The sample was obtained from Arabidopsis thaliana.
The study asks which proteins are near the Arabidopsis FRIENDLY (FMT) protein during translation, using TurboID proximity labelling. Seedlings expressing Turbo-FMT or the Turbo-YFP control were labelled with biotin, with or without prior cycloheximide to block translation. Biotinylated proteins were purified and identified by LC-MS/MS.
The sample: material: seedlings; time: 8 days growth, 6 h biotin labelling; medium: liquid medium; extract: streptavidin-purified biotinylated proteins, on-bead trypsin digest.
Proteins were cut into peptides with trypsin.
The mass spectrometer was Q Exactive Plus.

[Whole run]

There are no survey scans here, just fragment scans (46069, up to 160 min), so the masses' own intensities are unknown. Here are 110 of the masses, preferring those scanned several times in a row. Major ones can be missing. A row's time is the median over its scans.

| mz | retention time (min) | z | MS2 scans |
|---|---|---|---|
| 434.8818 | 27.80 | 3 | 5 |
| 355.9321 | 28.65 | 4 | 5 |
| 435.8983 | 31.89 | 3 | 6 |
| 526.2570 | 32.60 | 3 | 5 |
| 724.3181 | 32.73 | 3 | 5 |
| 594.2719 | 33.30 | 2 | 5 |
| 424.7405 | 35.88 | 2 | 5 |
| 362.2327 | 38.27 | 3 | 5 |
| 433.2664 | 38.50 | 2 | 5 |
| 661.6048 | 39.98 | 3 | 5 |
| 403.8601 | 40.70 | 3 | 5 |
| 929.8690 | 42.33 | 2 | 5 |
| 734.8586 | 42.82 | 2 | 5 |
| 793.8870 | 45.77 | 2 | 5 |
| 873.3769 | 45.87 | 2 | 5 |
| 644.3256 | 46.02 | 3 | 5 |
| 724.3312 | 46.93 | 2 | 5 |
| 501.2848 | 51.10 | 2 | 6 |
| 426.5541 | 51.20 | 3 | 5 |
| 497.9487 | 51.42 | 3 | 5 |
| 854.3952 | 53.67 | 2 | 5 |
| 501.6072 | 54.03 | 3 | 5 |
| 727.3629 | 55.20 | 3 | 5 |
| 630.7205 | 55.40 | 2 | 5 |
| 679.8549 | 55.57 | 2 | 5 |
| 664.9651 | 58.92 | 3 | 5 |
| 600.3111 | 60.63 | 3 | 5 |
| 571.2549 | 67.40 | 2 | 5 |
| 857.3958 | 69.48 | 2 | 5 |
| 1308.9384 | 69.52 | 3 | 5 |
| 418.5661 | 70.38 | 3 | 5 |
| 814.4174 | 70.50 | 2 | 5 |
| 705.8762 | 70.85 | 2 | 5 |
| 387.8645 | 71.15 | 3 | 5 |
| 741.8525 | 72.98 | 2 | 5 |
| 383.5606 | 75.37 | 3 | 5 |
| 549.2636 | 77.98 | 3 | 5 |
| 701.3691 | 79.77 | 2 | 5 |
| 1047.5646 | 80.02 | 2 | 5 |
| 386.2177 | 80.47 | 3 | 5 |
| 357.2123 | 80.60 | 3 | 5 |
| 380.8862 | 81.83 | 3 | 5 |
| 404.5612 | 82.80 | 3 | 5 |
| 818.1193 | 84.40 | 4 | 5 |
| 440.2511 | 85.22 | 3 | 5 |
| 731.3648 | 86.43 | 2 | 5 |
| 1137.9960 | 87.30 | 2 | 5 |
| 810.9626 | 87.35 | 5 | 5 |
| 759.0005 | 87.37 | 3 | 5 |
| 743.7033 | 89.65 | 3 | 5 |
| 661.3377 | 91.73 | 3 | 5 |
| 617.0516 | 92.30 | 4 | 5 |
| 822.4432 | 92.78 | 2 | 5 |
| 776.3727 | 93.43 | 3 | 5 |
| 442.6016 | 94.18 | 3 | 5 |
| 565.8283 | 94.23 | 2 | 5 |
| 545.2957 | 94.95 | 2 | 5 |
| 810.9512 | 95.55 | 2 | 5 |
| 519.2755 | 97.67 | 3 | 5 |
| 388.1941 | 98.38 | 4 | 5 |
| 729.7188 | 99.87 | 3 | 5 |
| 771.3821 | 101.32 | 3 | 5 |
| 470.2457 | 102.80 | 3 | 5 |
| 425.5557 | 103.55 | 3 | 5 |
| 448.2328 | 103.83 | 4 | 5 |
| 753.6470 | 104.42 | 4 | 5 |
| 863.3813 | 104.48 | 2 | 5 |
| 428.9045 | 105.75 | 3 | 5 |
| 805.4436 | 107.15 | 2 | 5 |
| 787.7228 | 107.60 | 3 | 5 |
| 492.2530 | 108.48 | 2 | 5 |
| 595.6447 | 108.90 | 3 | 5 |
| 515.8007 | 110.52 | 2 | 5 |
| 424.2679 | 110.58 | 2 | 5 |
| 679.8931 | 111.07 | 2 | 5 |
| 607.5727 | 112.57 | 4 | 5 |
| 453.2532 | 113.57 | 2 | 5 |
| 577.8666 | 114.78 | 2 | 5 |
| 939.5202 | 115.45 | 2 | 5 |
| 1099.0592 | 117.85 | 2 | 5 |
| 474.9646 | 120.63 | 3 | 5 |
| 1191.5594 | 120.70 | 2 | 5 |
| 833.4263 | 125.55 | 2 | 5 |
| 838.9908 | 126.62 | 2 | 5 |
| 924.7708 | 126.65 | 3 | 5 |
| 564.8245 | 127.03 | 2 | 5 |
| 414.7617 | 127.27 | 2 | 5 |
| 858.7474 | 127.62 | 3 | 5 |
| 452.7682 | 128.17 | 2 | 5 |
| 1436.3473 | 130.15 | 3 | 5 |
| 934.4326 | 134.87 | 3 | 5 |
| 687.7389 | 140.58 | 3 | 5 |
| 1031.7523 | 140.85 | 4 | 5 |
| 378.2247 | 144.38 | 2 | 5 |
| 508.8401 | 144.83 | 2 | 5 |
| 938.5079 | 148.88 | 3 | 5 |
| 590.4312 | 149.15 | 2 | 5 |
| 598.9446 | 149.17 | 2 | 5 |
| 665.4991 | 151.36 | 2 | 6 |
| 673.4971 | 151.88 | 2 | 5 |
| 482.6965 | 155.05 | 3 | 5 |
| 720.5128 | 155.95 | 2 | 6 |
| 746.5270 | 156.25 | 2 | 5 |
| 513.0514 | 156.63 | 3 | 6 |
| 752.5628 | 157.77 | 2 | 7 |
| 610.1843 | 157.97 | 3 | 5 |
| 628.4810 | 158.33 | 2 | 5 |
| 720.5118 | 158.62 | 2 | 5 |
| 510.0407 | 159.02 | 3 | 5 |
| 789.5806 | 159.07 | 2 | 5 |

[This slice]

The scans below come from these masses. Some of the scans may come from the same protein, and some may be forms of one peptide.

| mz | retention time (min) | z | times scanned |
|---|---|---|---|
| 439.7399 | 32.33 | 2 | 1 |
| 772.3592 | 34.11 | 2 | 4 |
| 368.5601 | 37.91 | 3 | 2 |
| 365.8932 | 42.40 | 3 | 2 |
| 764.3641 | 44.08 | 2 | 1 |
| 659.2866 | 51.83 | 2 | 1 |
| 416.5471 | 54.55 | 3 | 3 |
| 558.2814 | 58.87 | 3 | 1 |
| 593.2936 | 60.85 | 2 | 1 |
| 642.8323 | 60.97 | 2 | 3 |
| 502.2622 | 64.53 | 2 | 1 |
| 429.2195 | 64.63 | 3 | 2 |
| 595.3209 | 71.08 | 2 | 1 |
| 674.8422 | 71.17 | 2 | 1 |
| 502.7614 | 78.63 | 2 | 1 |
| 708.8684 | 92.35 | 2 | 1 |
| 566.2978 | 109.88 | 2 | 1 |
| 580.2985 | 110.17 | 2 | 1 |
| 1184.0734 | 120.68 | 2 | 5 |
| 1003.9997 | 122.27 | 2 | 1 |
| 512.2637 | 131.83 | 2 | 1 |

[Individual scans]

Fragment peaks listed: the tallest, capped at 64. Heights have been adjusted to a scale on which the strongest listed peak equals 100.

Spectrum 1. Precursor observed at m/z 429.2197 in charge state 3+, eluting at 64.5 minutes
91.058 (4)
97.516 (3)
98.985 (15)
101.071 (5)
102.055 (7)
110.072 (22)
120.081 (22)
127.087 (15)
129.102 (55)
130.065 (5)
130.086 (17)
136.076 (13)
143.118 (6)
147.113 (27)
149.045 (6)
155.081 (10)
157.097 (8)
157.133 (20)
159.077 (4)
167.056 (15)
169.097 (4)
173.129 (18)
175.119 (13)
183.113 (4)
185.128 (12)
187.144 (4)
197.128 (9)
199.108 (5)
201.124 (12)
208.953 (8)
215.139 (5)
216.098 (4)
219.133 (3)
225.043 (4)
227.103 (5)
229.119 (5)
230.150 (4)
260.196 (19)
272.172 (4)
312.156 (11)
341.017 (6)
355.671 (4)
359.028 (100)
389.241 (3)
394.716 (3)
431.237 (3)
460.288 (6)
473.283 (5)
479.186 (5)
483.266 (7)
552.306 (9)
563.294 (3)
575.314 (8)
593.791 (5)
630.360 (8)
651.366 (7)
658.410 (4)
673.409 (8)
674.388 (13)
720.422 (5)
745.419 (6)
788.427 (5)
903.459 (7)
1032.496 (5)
Candidate sequences:
* VGPEN(deam)HVYELK	99%
From: Co-chaperone protein p23-1 (P23-1, Q8L7U4)
Ion assignments: 129.102 a2+; 147.113 y1+; 110.072 imm H; 260.196 y2+; 130.086 y1-NH3+; 136.076 imm Y; 552.306 y4+; 157.097 b2+; 651.366 y5+; 903.459 y7+; 102.055 imm E; 593.791 y10++; 1032.496 y8+; 788.427 y6+; 479.186 internal PEN(deam)H; 394.716 y6++; 389.241 y3+

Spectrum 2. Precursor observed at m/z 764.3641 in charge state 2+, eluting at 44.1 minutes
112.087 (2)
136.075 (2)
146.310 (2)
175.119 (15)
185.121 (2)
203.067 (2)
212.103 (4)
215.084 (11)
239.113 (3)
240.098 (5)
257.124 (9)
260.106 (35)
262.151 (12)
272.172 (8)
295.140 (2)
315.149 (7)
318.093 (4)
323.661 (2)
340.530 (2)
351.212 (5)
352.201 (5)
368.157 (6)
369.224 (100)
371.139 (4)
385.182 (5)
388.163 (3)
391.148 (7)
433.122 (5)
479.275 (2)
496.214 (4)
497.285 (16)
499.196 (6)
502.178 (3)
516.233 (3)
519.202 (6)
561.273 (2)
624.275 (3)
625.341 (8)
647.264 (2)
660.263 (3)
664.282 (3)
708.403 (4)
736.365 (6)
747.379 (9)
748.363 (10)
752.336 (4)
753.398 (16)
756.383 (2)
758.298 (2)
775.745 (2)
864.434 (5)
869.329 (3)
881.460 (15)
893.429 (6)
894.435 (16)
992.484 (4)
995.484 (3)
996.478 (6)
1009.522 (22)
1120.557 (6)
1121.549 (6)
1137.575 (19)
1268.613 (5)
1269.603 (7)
Candidate sequences:
* GAMMQQQQQQPPR	99%
From: AT5G14540 protein (At5g14540, B9DHK3)
Ion assignments: 369.224 y3+; 260.106 b3+; 1009.522 y8+; 1137.575 y9+; 497.285 y4+; 753.398 y6+; 175.119 y1+; 881.460 y7+; 257.124 internal QQ; 625.341 y5+; 272.172 y2+; 391.148 b4+; 736.365 y6-NH3+; 519.202 b5+; 1120.557 y9-NH3+; 351.212 y3-H2O+; 1268.613 y10+; 385.182 internal QQQ; 352.201 y3-NH3+; 864.434 y7-NH3+; 992.484 y8-NH3+; 388.163 internal MQQ; 502.178 b5-NH3+; 758.298 b7-NH3+; 479.275 y4-H2O+; 647.264 b6+; 112.087 imm R-NH3

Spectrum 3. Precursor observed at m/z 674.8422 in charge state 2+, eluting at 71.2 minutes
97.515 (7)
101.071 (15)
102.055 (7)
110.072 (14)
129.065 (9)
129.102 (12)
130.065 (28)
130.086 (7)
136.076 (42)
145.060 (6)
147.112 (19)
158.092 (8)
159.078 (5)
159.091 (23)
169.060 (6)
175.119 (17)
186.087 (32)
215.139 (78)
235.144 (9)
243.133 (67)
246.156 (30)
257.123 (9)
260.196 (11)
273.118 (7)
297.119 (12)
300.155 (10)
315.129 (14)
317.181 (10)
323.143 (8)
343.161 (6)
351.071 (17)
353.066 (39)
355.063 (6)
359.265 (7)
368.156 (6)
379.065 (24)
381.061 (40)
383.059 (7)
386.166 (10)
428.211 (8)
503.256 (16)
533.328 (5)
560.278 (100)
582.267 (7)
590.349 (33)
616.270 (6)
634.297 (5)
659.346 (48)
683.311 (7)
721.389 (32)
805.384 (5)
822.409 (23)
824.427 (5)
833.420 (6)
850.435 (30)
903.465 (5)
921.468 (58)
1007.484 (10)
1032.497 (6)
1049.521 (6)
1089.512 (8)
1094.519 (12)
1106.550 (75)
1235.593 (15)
Candidate sequences:
* IEGQAEMGSSVLK	99%
From: Histone-lysine N-methyltransferase family member SUVH9 (SUVH9, Q9T0G7)
Ion assignments: 215.139 a2+; 1106.550 y11+; 243.133 b2+; 921.468 y9+; 590.349 y6+; 721.389 y7+; 186.087 internal GQ; 850.435 y8+; 147.112 y1+; 101.071 imm Q; 1235.593 y12+; 315.129 internal EGQ; 129.102 y1-H2O+; 297.119 internal EGQ-H2O; 260.196 y2+; 300.155 b3+; 386.166 internal EGQA; 257.123 internal GQA; 158.092 internal GQ-CO; 1089.512 y11-NH3+; 428.211 b4+; 130.086 y1-NH3+; 102.055 imm E; 359.265 y3+; 1032.497 y10-NH3+; 145.060 internal GS; 1049.521 y10+; 533.328 y5+; 903.465 y9-H2O+

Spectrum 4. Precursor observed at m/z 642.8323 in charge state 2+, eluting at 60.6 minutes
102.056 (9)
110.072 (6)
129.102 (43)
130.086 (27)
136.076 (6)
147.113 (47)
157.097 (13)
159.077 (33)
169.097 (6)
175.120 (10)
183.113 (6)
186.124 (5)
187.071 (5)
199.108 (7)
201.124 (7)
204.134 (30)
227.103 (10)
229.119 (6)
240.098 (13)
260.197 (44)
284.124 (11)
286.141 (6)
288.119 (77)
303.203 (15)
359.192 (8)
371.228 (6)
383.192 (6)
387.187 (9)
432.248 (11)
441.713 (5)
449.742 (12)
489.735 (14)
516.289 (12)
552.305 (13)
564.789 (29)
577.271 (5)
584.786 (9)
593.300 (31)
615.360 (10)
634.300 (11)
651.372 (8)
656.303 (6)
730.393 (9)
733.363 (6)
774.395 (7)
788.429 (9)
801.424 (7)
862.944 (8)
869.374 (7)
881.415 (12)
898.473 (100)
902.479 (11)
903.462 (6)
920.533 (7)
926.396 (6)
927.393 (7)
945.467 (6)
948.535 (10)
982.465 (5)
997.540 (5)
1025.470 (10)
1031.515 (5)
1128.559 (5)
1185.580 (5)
Relative to scan 1, the neutral mass is about 0.99 Da lighter. Recurring here: scan 1's b2+, y1+, y2+, y4+, y5+ and y6+. Moved by the same mass, divided by the ion's charge: scan 1's y7+ to 902.479, y8+ to 1031.515, y10++ to 593.300.
Candidate sequences:
* VGPENHVYELK	99%
From: Co-chaperone protein p23-1 (P23-1, Q8L7U4)
Ion assignments: 147.113 y1+; 260.197 y2+; 129.102 a2+; 593.300 y10++; 564.789 y9++; 130.086 y1-NH3+; 157.097 b2+; 552.305 y4+; 284.124 internal GPE; 902.479 y7+; 634.300 b6+; 1025.470 b9+; 102.056 imm E; 584.786 y10-NH3++; 788.429 y6+; 651.372 y5+; 110.072 imm H; 383.192 b4+; 136.076 imm Y; 733.363 b7+; 371.228 y3-H2O+; 1128.559 y9+; 577.271 internal PENHV; 1031.515 y8+; 1185.580 y10+

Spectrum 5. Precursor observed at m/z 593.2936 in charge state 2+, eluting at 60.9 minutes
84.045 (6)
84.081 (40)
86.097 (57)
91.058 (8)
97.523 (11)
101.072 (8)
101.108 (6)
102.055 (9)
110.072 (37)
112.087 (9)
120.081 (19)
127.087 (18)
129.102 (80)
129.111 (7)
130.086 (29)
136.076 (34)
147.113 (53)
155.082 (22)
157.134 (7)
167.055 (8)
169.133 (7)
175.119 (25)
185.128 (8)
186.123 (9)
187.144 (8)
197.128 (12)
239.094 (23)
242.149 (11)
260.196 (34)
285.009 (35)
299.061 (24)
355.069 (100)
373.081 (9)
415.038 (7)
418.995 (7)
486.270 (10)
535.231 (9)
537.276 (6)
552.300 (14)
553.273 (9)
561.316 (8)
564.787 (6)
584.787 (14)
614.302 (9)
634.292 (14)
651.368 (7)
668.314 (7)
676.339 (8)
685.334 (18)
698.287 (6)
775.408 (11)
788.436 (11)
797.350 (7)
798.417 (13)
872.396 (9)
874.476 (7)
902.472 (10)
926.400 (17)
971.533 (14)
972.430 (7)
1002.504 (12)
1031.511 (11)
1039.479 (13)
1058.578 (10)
Relative to scan 4, the neutral mass is about 99.08 Da lighter. The peaks in common include that scan's y1+, y2+, y4+, y5+, y6+, y7+, y8+ and y9++. Shifted by that mass: scan 4's b6+ to 535.231 (b5+ here), b7+ to 634.292 (b6+ here), b9+ to 926.400 (b8+ here).
Candidate sequences:
* GPENHVYELK	90%
From: Co-chaperone protein p23-1 (P23-1, Q8L7U4)
Ion assignments: 129.102 y1-H2O+; 86.097 imm L/I; 147.113 y1+; 84.081 imm K-NH3; 110.072 imm H; 260.196 y2+; 136.076 imm Y; 130.086 y1-NH3+; 155.082 b2+; 127.087 a2+; 926.400 b8+; 584.787 precursor-NH3++; 634.292 b6+; 552.300 y4+; 1039.479 b9+; 788.436 y6+; 1031.511 y8+; 902.472 y7+; 535.231 b5+; 102.055 imm E; 651.368 y5+; 797.350 b7+; 101.108 imm K; 564.787 y9++; 84.045 imm E-H2O

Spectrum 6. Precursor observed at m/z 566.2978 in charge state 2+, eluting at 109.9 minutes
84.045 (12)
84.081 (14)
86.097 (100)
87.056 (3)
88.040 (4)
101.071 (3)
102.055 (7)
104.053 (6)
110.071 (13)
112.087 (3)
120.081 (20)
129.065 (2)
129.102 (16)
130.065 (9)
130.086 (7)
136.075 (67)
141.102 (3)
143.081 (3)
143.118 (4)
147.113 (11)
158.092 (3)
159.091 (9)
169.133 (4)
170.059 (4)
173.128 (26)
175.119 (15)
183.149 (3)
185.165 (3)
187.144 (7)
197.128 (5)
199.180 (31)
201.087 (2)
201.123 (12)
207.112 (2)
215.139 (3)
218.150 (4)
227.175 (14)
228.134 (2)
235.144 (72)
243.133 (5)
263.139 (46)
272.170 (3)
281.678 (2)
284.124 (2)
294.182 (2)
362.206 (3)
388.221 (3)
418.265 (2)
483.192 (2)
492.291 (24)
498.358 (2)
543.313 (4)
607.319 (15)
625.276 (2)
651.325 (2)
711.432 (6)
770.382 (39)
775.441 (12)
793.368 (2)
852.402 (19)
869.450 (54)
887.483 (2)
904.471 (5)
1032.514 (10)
Candidate sequences:
* VYVYDGLFR	99%
From: Histone-lysine N-methyltransferase family member SUVH9 (SUVH9, Q9T0G7)
Ion assignments: 86.097 imm L/I; 235.144 a2+; 136.075 imm Y; 869.450 y7+; 263.139 b2+; 770.382 y6+; 492.291 y4+; 120.081 imm F; 175.119 y1+; 607.319 y5+; 1032.514 y8+; 88.040 imm D; 362.206 b3+; 158.092 y1-NH3+; 112.087 imm R-NH3

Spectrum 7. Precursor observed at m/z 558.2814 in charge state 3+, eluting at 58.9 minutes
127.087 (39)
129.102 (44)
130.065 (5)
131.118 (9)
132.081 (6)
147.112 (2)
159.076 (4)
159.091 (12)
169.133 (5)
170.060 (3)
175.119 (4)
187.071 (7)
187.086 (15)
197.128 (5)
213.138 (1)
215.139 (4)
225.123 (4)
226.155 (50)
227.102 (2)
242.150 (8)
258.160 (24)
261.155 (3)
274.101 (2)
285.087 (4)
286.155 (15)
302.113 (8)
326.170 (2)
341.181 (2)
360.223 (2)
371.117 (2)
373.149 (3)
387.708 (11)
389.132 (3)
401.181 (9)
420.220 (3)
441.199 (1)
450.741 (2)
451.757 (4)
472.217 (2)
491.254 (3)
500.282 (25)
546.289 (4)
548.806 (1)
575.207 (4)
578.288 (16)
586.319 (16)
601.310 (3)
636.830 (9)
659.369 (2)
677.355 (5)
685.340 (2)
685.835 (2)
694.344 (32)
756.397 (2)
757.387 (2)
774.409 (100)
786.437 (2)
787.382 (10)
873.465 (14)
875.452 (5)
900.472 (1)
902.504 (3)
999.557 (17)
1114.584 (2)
Candidate sequences:
* VWDASDPKPVSASSAR	99%
From: AT5G14540 protein (At5g14540, B9DHK3)
Ion assignments: 774.409 y8+; 226.155 internal PK; 694.344 y14++; 500.282 y10++; 258.160 a2+; 999.557 y10+; 578.288 y6+; 286.155 b2+; 159.091 imm W; 387.708 y8++; 787.382 y15++; 636.830 y13++; 401.181 b3+; 302.113 internal WD; 187.071 internal DA; 677.355 y7+; 169.133 internal PV-CO; 197.128 internal PV; 451.757 y9++; 175.119 y1+; 159.076 internal AS; 389.132 internal DASD; 902.504 y9+; 420.220 y4+; 491.254 y5+; 601.310 y12++; 373.149 internal WDA; 685.835 y14-NH3++; 274.101 internal DAS; 341.181 internal DPK; 757.387 y8-NH3+; 685.340 y14-H2O++; 756.397 y8-H2O+; 472.217 b4+; 1114.584 y11+
Likely interfering peptide: LQSSIPEVNK/2 at m/z 557.81, with 147.112 y1+; 242.150 b2+; 261.155 y2+; 360.223 y3+; 586.319 y5+; 786.437 y7+; 873.465 y8+

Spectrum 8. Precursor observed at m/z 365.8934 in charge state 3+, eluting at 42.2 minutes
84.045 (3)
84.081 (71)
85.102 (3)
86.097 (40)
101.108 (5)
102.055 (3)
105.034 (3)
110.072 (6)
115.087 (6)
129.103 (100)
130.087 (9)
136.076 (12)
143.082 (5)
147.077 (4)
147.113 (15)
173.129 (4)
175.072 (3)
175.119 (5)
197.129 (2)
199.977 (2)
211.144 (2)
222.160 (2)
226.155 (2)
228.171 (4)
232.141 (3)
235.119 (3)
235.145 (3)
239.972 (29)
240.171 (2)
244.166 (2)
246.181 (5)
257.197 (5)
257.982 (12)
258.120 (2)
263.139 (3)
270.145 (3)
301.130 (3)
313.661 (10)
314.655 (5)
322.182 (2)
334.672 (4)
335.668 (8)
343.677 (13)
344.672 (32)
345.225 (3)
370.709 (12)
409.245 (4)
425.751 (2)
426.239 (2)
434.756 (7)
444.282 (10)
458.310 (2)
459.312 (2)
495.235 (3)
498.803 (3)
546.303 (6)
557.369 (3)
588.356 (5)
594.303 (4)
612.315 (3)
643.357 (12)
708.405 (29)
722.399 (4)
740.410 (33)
Candidate sequences:
* VKKPPHYVK	99%
From: Co-chaperone protein p23-1 (P23-1, Q8L7U4)
Ion assignments: 129.103 y1-H2O+; 84.081 imm K-NH3; 740.410 y6+; 147.113 y1+; 370.709 y6++; 136.076 imm Y; 643.357 y5+; 130.087 y1-NH3+; 434.756 y7++; 546.303 y4+; 110.072 imm H; 246.181 y2+; 101.108 imm K; 594.303 internal PPHYV; 409.245 y3+; 228.171 b2+; 498.803 y8++; 495.235 internal PPHY; 425.751 b7++; 322.182 y5++; 426.239 y7-NH3++; 211.144 b2-NH3+

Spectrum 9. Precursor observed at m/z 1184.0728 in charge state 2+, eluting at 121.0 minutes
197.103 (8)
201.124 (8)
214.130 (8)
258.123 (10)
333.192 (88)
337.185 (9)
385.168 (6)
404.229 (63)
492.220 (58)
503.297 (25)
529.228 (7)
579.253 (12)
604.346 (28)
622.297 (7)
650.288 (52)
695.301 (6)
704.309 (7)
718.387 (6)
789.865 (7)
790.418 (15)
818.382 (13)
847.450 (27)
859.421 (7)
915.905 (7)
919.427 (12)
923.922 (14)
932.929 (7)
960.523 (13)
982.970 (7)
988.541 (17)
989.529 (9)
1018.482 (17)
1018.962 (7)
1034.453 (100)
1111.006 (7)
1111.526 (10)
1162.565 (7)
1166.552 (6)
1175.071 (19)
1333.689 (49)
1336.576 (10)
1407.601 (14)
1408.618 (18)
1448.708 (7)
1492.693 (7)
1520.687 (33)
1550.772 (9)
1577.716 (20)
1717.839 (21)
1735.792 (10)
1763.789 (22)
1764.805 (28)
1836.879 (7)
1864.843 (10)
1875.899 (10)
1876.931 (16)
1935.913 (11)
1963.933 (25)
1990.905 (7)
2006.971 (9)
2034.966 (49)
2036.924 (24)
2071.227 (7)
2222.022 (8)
Candidate sequences: not identified

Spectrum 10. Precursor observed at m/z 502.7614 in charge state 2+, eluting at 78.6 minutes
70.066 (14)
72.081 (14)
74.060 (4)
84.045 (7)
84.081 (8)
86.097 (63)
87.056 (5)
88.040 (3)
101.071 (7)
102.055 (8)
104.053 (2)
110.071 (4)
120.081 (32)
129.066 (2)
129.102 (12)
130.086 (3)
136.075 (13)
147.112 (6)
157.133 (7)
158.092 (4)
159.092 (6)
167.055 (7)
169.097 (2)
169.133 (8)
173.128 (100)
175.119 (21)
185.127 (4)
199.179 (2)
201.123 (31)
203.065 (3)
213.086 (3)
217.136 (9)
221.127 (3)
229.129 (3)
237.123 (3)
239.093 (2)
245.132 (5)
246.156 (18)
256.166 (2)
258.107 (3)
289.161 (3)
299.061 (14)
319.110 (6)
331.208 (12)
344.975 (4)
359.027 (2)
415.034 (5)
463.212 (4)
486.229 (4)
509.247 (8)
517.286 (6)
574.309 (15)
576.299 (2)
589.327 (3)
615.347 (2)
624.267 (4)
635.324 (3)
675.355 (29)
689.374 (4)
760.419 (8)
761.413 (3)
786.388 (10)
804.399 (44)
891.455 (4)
Candidate sequences:
* SLETGWGVR	99%
From: Histone-lysine N-methyltransferase family member SUVH9 (SUVH9, Q9T0G7)
Ion assignments: 173.128 a2+; 86.097 imm L/I; 804.399 y7+; 201.123 b2+; 675.355 y6+; 175.119 y1+; 574.309 y5+; 72.081 imm V; 331.208 y3+; 786.388 y7-H2O+; 102.055 imm E; 84.045 imm E-H2O; 159.092 imm W; 517.286 y4+; 74.060 imm T; 158.092 y1-NH3+

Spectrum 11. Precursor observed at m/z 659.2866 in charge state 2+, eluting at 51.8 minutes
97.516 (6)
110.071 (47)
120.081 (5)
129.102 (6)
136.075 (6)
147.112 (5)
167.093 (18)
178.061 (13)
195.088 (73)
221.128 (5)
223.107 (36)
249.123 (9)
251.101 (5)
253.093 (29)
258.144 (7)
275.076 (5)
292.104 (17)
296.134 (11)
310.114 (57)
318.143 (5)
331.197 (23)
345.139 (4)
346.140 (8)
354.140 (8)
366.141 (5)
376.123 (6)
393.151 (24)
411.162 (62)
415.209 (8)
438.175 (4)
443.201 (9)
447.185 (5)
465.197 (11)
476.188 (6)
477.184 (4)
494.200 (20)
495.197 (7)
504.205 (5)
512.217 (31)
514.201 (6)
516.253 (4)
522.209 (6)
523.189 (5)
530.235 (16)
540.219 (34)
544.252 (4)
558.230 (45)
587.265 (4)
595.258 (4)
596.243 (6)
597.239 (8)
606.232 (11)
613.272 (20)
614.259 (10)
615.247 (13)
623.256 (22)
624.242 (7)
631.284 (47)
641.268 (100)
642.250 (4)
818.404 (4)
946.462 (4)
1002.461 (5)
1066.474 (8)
Candidate sequences: unknown

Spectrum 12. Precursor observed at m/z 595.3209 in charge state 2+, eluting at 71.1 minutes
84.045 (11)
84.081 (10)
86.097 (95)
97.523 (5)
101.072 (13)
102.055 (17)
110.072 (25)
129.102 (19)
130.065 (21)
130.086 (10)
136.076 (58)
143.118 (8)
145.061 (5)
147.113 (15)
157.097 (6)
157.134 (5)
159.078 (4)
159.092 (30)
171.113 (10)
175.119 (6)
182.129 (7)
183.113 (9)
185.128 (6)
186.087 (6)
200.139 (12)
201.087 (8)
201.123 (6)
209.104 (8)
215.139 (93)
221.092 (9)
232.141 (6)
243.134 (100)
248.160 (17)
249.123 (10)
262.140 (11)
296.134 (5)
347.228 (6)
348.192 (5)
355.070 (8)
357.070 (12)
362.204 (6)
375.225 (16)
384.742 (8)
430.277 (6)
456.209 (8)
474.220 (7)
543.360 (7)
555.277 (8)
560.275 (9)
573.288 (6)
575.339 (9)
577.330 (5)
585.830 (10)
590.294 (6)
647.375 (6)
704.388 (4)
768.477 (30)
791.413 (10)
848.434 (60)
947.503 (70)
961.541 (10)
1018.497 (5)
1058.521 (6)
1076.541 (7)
Candidate sequences:
* LEVGSETVIDK	99%
From: Hydroxymethylglutaryl-CoA synthase (HMGS, P54873)
Ion assignments: 243.134 b2+; 86.097 imm L/I; 215.139 a2+; 947.503 y9+; 848.434 y8+; 129.102 y1-H2O+; 102.055 imm E; 375.225 y3+; 147.113 y1+; 262.140 y2+; 84.045 imm E-H2O; 791.413 y7+; 130.086 y1-NH3+; 84.081 imm K-NH3; 575.339 y5+; 183.113 internal TV-H2O; 1076.541 y10+; 157.097 internal VG; 201.123 internal TV; 145.061 internal GS; 704.388 y6+

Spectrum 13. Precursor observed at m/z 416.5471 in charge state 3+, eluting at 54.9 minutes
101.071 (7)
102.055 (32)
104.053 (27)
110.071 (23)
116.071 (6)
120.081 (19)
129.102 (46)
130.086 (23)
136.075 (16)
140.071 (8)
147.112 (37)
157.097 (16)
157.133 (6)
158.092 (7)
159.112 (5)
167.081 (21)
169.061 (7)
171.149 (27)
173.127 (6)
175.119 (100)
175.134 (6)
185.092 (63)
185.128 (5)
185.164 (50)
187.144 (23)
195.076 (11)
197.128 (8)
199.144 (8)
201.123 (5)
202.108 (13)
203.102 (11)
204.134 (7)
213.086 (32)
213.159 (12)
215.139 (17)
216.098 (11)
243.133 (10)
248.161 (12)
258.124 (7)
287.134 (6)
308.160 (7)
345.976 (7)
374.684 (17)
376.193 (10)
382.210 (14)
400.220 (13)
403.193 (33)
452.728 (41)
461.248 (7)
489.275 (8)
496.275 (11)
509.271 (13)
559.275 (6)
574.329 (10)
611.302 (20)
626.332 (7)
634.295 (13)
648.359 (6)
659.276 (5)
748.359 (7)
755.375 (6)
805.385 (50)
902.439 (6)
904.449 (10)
Candidate sequences:
* ETLEDPQFLR	30%
From: Arginine-specific demethylase JMJ20 (JMJ20, Q67ZB6), if the peptide is right
Ion assignments: 175.119 y1+; 452.728 y7++; 213.086 b2-H2O+; 102.055 a1+; 120.081 imm F; 509.271 y8++; 203.102 a2+; 904.449 y7+; 101.071 imm Q; 158.092 y1-NH3+

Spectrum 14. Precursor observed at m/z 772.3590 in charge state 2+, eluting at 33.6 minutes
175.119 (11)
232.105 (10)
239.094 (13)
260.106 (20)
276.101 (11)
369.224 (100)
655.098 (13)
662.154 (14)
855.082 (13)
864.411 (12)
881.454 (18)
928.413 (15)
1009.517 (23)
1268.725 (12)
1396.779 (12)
Against scan 2, this peptide measures about 15.99 Da heavier. Shared peaks include that scan's y1+, y3+, y7+ and y8+. Shifted by that mass: that scan's b3+ to 276.101.
Candidate sequences:
* GAM(ox)MQQQQQQPPR	70%
* GAMM(ox)QQQQQQPPR	20%
The fragments leave the site open.
From: AT5G14540 protein (At5g14540, B9DHK3)
Ion assignments (best match): 369.224 y3+; 1009.517 y8+; 260.106 internal MQ; 881.454 y7+; 276.101 b3+; 175.119 y1+

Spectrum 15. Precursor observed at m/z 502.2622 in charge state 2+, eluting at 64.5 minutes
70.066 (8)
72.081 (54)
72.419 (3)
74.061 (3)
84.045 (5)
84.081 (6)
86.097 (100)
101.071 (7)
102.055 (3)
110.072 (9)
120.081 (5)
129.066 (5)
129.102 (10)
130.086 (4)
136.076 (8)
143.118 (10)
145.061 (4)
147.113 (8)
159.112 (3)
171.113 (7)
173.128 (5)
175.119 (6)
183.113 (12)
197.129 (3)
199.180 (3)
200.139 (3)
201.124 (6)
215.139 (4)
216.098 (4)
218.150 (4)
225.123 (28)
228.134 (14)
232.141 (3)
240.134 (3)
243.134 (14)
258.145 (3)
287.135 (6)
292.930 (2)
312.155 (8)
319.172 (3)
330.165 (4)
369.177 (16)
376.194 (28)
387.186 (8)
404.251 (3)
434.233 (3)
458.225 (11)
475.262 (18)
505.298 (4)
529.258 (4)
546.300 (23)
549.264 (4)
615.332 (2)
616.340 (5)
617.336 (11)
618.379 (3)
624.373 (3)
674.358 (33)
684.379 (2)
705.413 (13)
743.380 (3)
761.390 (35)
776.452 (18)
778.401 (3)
Candidate sequences:
* (ac)-SISGAAVGSGR	99%
From: Phospholipase/carboxylesterase/thioesterase domain-containing protein (AN1_LOCUS22807, A0A654G2P9)
Ion assignments: 86.097 imm L/I; 72.081 imm V; 761.390 y9+; 674.358 y8+; 376.194 y4+; 225.123 b2-H2O+; 546.300 y6+; 475.262 y5+; 369.177 b4-H2O+; 228.134 internal AVG; 243.134 b2+; 183.113 internal IS-H2O; 458.225 b5+; 617.336 y7+; 143.118 internal AV-CO; 387.186 b4+; 312.155 b3-H2O+; 171.113 internal AV; 101.071 internal GA-CO; 175.119 y1+; 287.135 internal SGAA; 201.124 internal IS; 129.066 internal GA; 173.128 internal IS-CO; 216.098 internal SGA; 330.165 b3+; 529.258 b6+; 215.139 a2+; 145.061 internal SG; 240.134 internal ISG-H2O; 319.172 y3+; 102.055 a1+; 743.380 y9-H2O+; 232.141 y2+; 258.145 internal ISG

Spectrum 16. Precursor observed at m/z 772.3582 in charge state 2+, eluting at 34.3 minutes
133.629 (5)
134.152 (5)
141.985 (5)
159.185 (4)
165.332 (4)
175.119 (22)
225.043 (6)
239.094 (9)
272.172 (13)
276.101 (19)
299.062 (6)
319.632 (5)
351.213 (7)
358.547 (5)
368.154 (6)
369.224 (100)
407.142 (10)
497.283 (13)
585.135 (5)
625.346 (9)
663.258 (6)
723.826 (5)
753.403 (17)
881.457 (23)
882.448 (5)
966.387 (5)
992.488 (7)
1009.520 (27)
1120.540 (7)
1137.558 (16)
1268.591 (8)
Compared with scan 2, this peptide measures about 15.99 Da heavier. The peaks in common include that scan's y1+, y2+, y3+, y4+, y5+, y6+, y7+ and y8+. Shifted by that mass: that scan's b3+ to 276.101, b4+ to 407.142, b6+ to 663.258.
Candidate sequences:
* GAM(ox)MQQQQQQPPR	95%
* GAMM(ox)QQQQQQPPR	5%
The fragments leave the site open.
From: AT5G14540 protein (At5g14540, B9DHK3)
Ion assignments (best match): 369.224 y3+; 1009.520 y8+; 881.457 y7+; 175.119 y1+; 276.101 b3+; 753.403 y6+; 272.172 y2+; 497.283 y4+; 407.142 b4+; 625.346 y5+; 992.488 y8-NH3+; 351.213 y3-H2O+; 1120.540 y9-NH3+; 663.258 b6+

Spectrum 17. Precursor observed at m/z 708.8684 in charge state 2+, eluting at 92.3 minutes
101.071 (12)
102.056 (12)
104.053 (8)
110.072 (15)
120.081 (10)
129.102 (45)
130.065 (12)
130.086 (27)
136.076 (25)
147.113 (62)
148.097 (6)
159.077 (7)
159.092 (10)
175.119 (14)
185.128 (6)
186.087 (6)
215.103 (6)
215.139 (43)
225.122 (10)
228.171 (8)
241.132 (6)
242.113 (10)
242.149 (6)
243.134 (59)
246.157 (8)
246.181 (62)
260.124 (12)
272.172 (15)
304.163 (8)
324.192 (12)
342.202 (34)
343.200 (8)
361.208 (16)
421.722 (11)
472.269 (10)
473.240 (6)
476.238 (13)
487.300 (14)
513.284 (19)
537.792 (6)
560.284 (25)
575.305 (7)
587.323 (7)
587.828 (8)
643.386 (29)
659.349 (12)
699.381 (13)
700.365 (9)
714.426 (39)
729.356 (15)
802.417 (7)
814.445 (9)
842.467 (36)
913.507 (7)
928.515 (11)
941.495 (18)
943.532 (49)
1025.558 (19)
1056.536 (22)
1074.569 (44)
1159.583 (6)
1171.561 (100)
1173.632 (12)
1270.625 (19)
Candidate sequences:
* TRDLENLVDDVK	99%
From: AT5G14540 protein (At5g14540, B9DHK3)
Ion assignments: 1171.561 b10+; 246.181 y2+; 147.113 y1+; 129.102 y1-H2O+; 130.086 y1-NH3+; 1056.536 b9+; 1270.625 b11+; 941.495 b8+; 361.208 y3+; 729.356 b6+; 476.238 y4+; 102.056 imm E; 421.722 b7++; 700.365 precursor-NH3++; 343.200 y3-H2O+; 228.171 y2-H2O+; 913.507 a8+; 575.305 y5+; 1159.583 y10+; 241.132 b2-NH3+

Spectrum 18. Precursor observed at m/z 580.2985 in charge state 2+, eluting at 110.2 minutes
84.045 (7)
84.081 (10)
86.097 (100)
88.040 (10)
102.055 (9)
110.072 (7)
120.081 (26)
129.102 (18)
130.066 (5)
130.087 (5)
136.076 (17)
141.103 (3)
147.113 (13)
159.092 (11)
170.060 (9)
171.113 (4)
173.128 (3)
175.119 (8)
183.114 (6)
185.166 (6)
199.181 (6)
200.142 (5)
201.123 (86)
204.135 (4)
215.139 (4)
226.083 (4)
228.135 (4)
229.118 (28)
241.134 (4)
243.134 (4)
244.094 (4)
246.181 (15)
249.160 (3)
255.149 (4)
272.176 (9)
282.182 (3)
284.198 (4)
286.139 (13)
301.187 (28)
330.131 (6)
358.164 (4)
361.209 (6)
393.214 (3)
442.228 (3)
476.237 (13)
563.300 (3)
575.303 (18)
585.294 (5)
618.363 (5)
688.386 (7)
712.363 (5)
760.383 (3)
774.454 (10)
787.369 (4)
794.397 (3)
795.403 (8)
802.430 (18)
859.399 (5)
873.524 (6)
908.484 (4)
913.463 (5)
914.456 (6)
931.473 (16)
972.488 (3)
Compared with scan 17, this peptide measures about 257.14 Da lighter. Recurring here: scan 17's y1+, y2+, y3+, y4+ and y5+.
Candidate sequences:
* DLENLVDDVK	99%
From: AT5G14540 protein (At5g14540, B9DHK3)
Ion assignments: 86.097 imm L/I; 201.123 a2+; 229.118 b2+; 575.303 y5+; 129.102 y1-H2O+; 802.430 y7+; 931.473 y8+; 246.181 y2+; 476.237 y4+; 147.113 y1+; 88.040 a1+; 84.081 imm K-NH3; 102.055 imm E; 84.045 imm E-H2O; 688.386 y6+; 914.456 y8-NH3+; 330.131 internal VDD; 361.209 y3+; 585.294 b5+; 130.087 y1-NH3+; 913.463 y8-H2O+; 244.094 internal EN; 228.135 internal NL; 358.164 b3+; 243.134 internal LE; 226.083 internal EN-H2O; 215.139 internal LE-CO; 442.228 internal NLVD

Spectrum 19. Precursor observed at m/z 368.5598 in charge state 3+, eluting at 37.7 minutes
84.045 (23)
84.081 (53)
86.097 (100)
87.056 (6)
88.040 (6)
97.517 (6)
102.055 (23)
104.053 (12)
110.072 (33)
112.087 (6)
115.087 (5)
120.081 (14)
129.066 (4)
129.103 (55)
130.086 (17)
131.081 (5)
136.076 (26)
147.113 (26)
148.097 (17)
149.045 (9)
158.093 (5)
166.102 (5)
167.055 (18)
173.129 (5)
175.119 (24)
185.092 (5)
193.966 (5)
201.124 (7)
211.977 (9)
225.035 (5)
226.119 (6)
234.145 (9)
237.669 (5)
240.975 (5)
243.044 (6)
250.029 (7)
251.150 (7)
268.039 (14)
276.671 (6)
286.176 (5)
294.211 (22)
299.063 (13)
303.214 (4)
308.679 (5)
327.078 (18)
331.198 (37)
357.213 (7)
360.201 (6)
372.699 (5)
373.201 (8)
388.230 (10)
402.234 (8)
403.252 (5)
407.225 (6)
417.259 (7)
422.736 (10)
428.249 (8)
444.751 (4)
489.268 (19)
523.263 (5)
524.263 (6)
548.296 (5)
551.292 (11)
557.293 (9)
Candidate sequences: no reliable match

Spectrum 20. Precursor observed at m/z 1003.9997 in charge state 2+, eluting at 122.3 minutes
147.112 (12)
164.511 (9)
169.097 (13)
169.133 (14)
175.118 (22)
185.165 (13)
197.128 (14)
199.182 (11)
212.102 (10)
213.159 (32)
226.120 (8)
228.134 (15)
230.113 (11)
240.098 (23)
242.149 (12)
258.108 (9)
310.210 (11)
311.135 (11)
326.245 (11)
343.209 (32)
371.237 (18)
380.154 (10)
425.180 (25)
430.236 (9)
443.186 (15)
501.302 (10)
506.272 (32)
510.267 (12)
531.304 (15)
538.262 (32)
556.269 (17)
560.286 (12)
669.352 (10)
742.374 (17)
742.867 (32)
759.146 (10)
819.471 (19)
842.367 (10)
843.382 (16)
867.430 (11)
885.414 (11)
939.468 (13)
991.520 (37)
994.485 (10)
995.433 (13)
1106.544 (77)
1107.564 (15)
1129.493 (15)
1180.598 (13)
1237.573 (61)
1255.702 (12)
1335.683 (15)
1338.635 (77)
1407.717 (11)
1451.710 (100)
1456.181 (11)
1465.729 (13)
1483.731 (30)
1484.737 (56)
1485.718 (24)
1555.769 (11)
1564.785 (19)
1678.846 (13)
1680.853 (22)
Candidate sequences:
* EQANILTMN(deam)GDTLVYPAR	99%
From: Histone-lysine N-methyltransferase family member SUVH9 (SUVH9, Q9T0G7)
Ion assignments: 1451.710 y13+; 1106.544 y10+; 1338.635 y12+; 1237.573 y11+; 991.520 y9+; 506.272 y4+; 213.159 internal LV; 343.209 y3+; 538.262 b5-H2O+; 1483.731 b14-H2O+; 425.180 b4-H2O+; 240.098 b2-H2O+; 175.118 y1+; 1564.785 y14+; 819.471 y7+; 556.269 b5+; 228.134 internal NI; 443.186 b4+; 1678.846 y15+; 185.165 internal LV-CO; 169.097 internal PA; 939.468 y17++; 311.135 b3-H2O+; 230.113 a2+; 669.352 b6+; 258.108 b2+

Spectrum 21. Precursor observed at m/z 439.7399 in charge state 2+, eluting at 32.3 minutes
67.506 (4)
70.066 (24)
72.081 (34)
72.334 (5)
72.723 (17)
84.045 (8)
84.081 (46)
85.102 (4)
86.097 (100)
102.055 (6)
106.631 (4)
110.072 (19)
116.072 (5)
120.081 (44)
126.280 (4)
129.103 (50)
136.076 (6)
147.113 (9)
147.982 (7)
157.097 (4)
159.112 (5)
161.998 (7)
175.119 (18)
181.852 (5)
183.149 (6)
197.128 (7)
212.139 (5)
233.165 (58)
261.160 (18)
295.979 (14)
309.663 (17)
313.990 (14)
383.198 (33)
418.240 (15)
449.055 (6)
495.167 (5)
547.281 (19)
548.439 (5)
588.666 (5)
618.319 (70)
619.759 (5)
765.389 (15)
Candidate sequences:
* LFAEKDR	95%
From: AT5G14540 protein (At5g14540, B9DHK3)
Ion assignments: 86.097 imm L/I; 618.319 y5+; 233.165 a2+; 84.081 imm K-NH3; 120.081 imm F; 383.198 y6++; 547.281 y4+; 175.119 y1+; 261.160 b2+; 309.663 y5++; 765.389 y6+; 418.240 y3+; 84.045 imm E-H2O; 102.055 imm E

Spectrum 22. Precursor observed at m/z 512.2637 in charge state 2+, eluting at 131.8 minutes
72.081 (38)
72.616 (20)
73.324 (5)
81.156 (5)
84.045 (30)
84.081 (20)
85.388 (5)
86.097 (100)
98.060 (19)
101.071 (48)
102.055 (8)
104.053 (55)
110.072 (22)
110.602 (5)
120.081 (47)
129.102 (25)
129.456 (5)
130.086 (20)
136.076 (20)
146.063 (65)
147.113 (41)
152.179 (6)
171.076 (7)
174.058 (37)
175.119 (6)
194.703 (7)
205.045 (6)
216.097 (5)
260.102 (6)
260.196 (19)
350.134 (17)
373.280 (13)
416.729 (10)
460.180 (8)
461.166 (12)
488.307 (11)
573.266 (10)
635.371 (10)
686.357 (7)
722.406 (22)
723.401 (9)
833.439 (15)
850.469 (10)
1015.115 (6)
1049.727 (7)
Candidate sequences:
* (ac)-MQSFDLIK	99%
From: AT5G14540 protein (At5g14540, B9DHK3)
Ion assignments: 86.097 imm L/I; 146.063 a1+; 104.053 imm M; 101.071 imm Q; 120.081 imm F; 147.113 y1+; 174.058 b1+; 84.045 imm Q-NH3; 129.102 y1-H2O+; 722.406 y6+; 130.086 y1-NH3+; 84.081 imm K-NH3; 260.196 y2+; 350.134 internal SFD; 833.439 y7-NH3+; 373.280 y3+; 488.307 y4+; 416.729 y7-H2O++; 635.371 y5+; 850.469 y7+; 216.097 internal QS

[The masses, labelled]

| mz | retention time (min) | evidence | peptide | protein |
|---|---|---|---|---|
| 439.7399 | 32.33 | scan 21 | LFAEKDR | AT5G14540 protein (B9DHK3) |
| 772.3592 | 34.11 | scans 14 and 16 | GAM(ox)MQQQQQQPPR (site uncertain) | AT5G14540 protein (B9DHK3) |
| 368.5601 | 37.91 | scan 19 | unlabelled | - |
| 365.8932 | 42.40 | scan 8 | VKKPPHYVK | P23-1 |
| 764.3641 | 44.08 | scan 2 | GAMMQQQQQQPPR | AT5G14540 protein (B9DHK3) |
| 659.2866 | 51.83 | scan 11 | unlabelled | - |
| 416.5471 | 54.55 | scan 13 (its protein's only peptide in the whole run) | ETLEDPQFLR (only a guess) | JMJ20, if the peptide is right (rests on one peptide) |
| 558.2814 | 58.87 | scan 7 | VWDASDPKPVSASSAR | AT5G14540 protein (B9DHK3) |
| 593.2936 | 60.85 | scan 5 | GPENHVYELK | P23-1 |
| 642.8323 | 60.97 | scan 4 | VGPENHVYELK | P23-1 |
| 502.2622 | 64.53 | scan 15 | (ac)-SISGAAVGSGR | Phospholipase/carboxylesterase/thioesterase domain-containing protein (A0A654G2P9) |
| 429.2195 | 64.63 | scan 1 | VGPEN(deam)HVYELK | P23-1 |
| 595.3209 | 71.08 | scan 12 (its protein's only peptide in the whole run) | LEVGSETVIDK | HMGS (rests on one peptide) |
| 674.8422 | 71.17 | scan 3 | IEGQAEMGSSVLK | SUVH9 |
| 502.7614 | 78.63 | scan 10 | SLETGWGVR | SUVH9 |
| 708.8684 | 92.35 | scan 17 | TRDLENLVDDVK | AT5G14540 protein (B9DHK3) |
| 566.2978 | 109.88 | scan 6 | VYVYDGLFR | SUVH9 |
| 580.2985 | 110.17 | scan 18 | DLENLVDDVK | AT5G14540 protein (B9DHK3) |
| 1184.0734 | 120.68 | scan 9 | unlabelled | - |
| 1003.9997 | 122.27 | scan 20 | EQANILTMN(deam)GDTLVYPAR | SUVH9 |
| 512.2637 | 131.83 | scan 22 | (ac)-MQSFDLIK | AT5G14540 protein (B9DHK3) |

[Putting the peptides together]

- Scans 1, 4, 5 and 8: 3 peptides of Co-chaperone protein p23-1 (P23-1, Q8L7U4). These scans cover residues 44-54 and 93-101 of its 241 residues.
- Scans 2, 7, 14, 16, 17, 18, 21 and 22: 6 peptides of AT5G14540 protein (At5g14540, B9DHK3). These scans cover residues 1-8, 85-100, 113-119, 159-170 and 529-541 of its 547 residues.
- Scans 3, 6, 10 and 20: 4 peptides of Histone-lysine N-methyltransferase family member SUVH9 (SUVH9, Q9T0G7). These scans cover residues 322-330, 353-365, 500-508 and 530-547 of its 650 residues.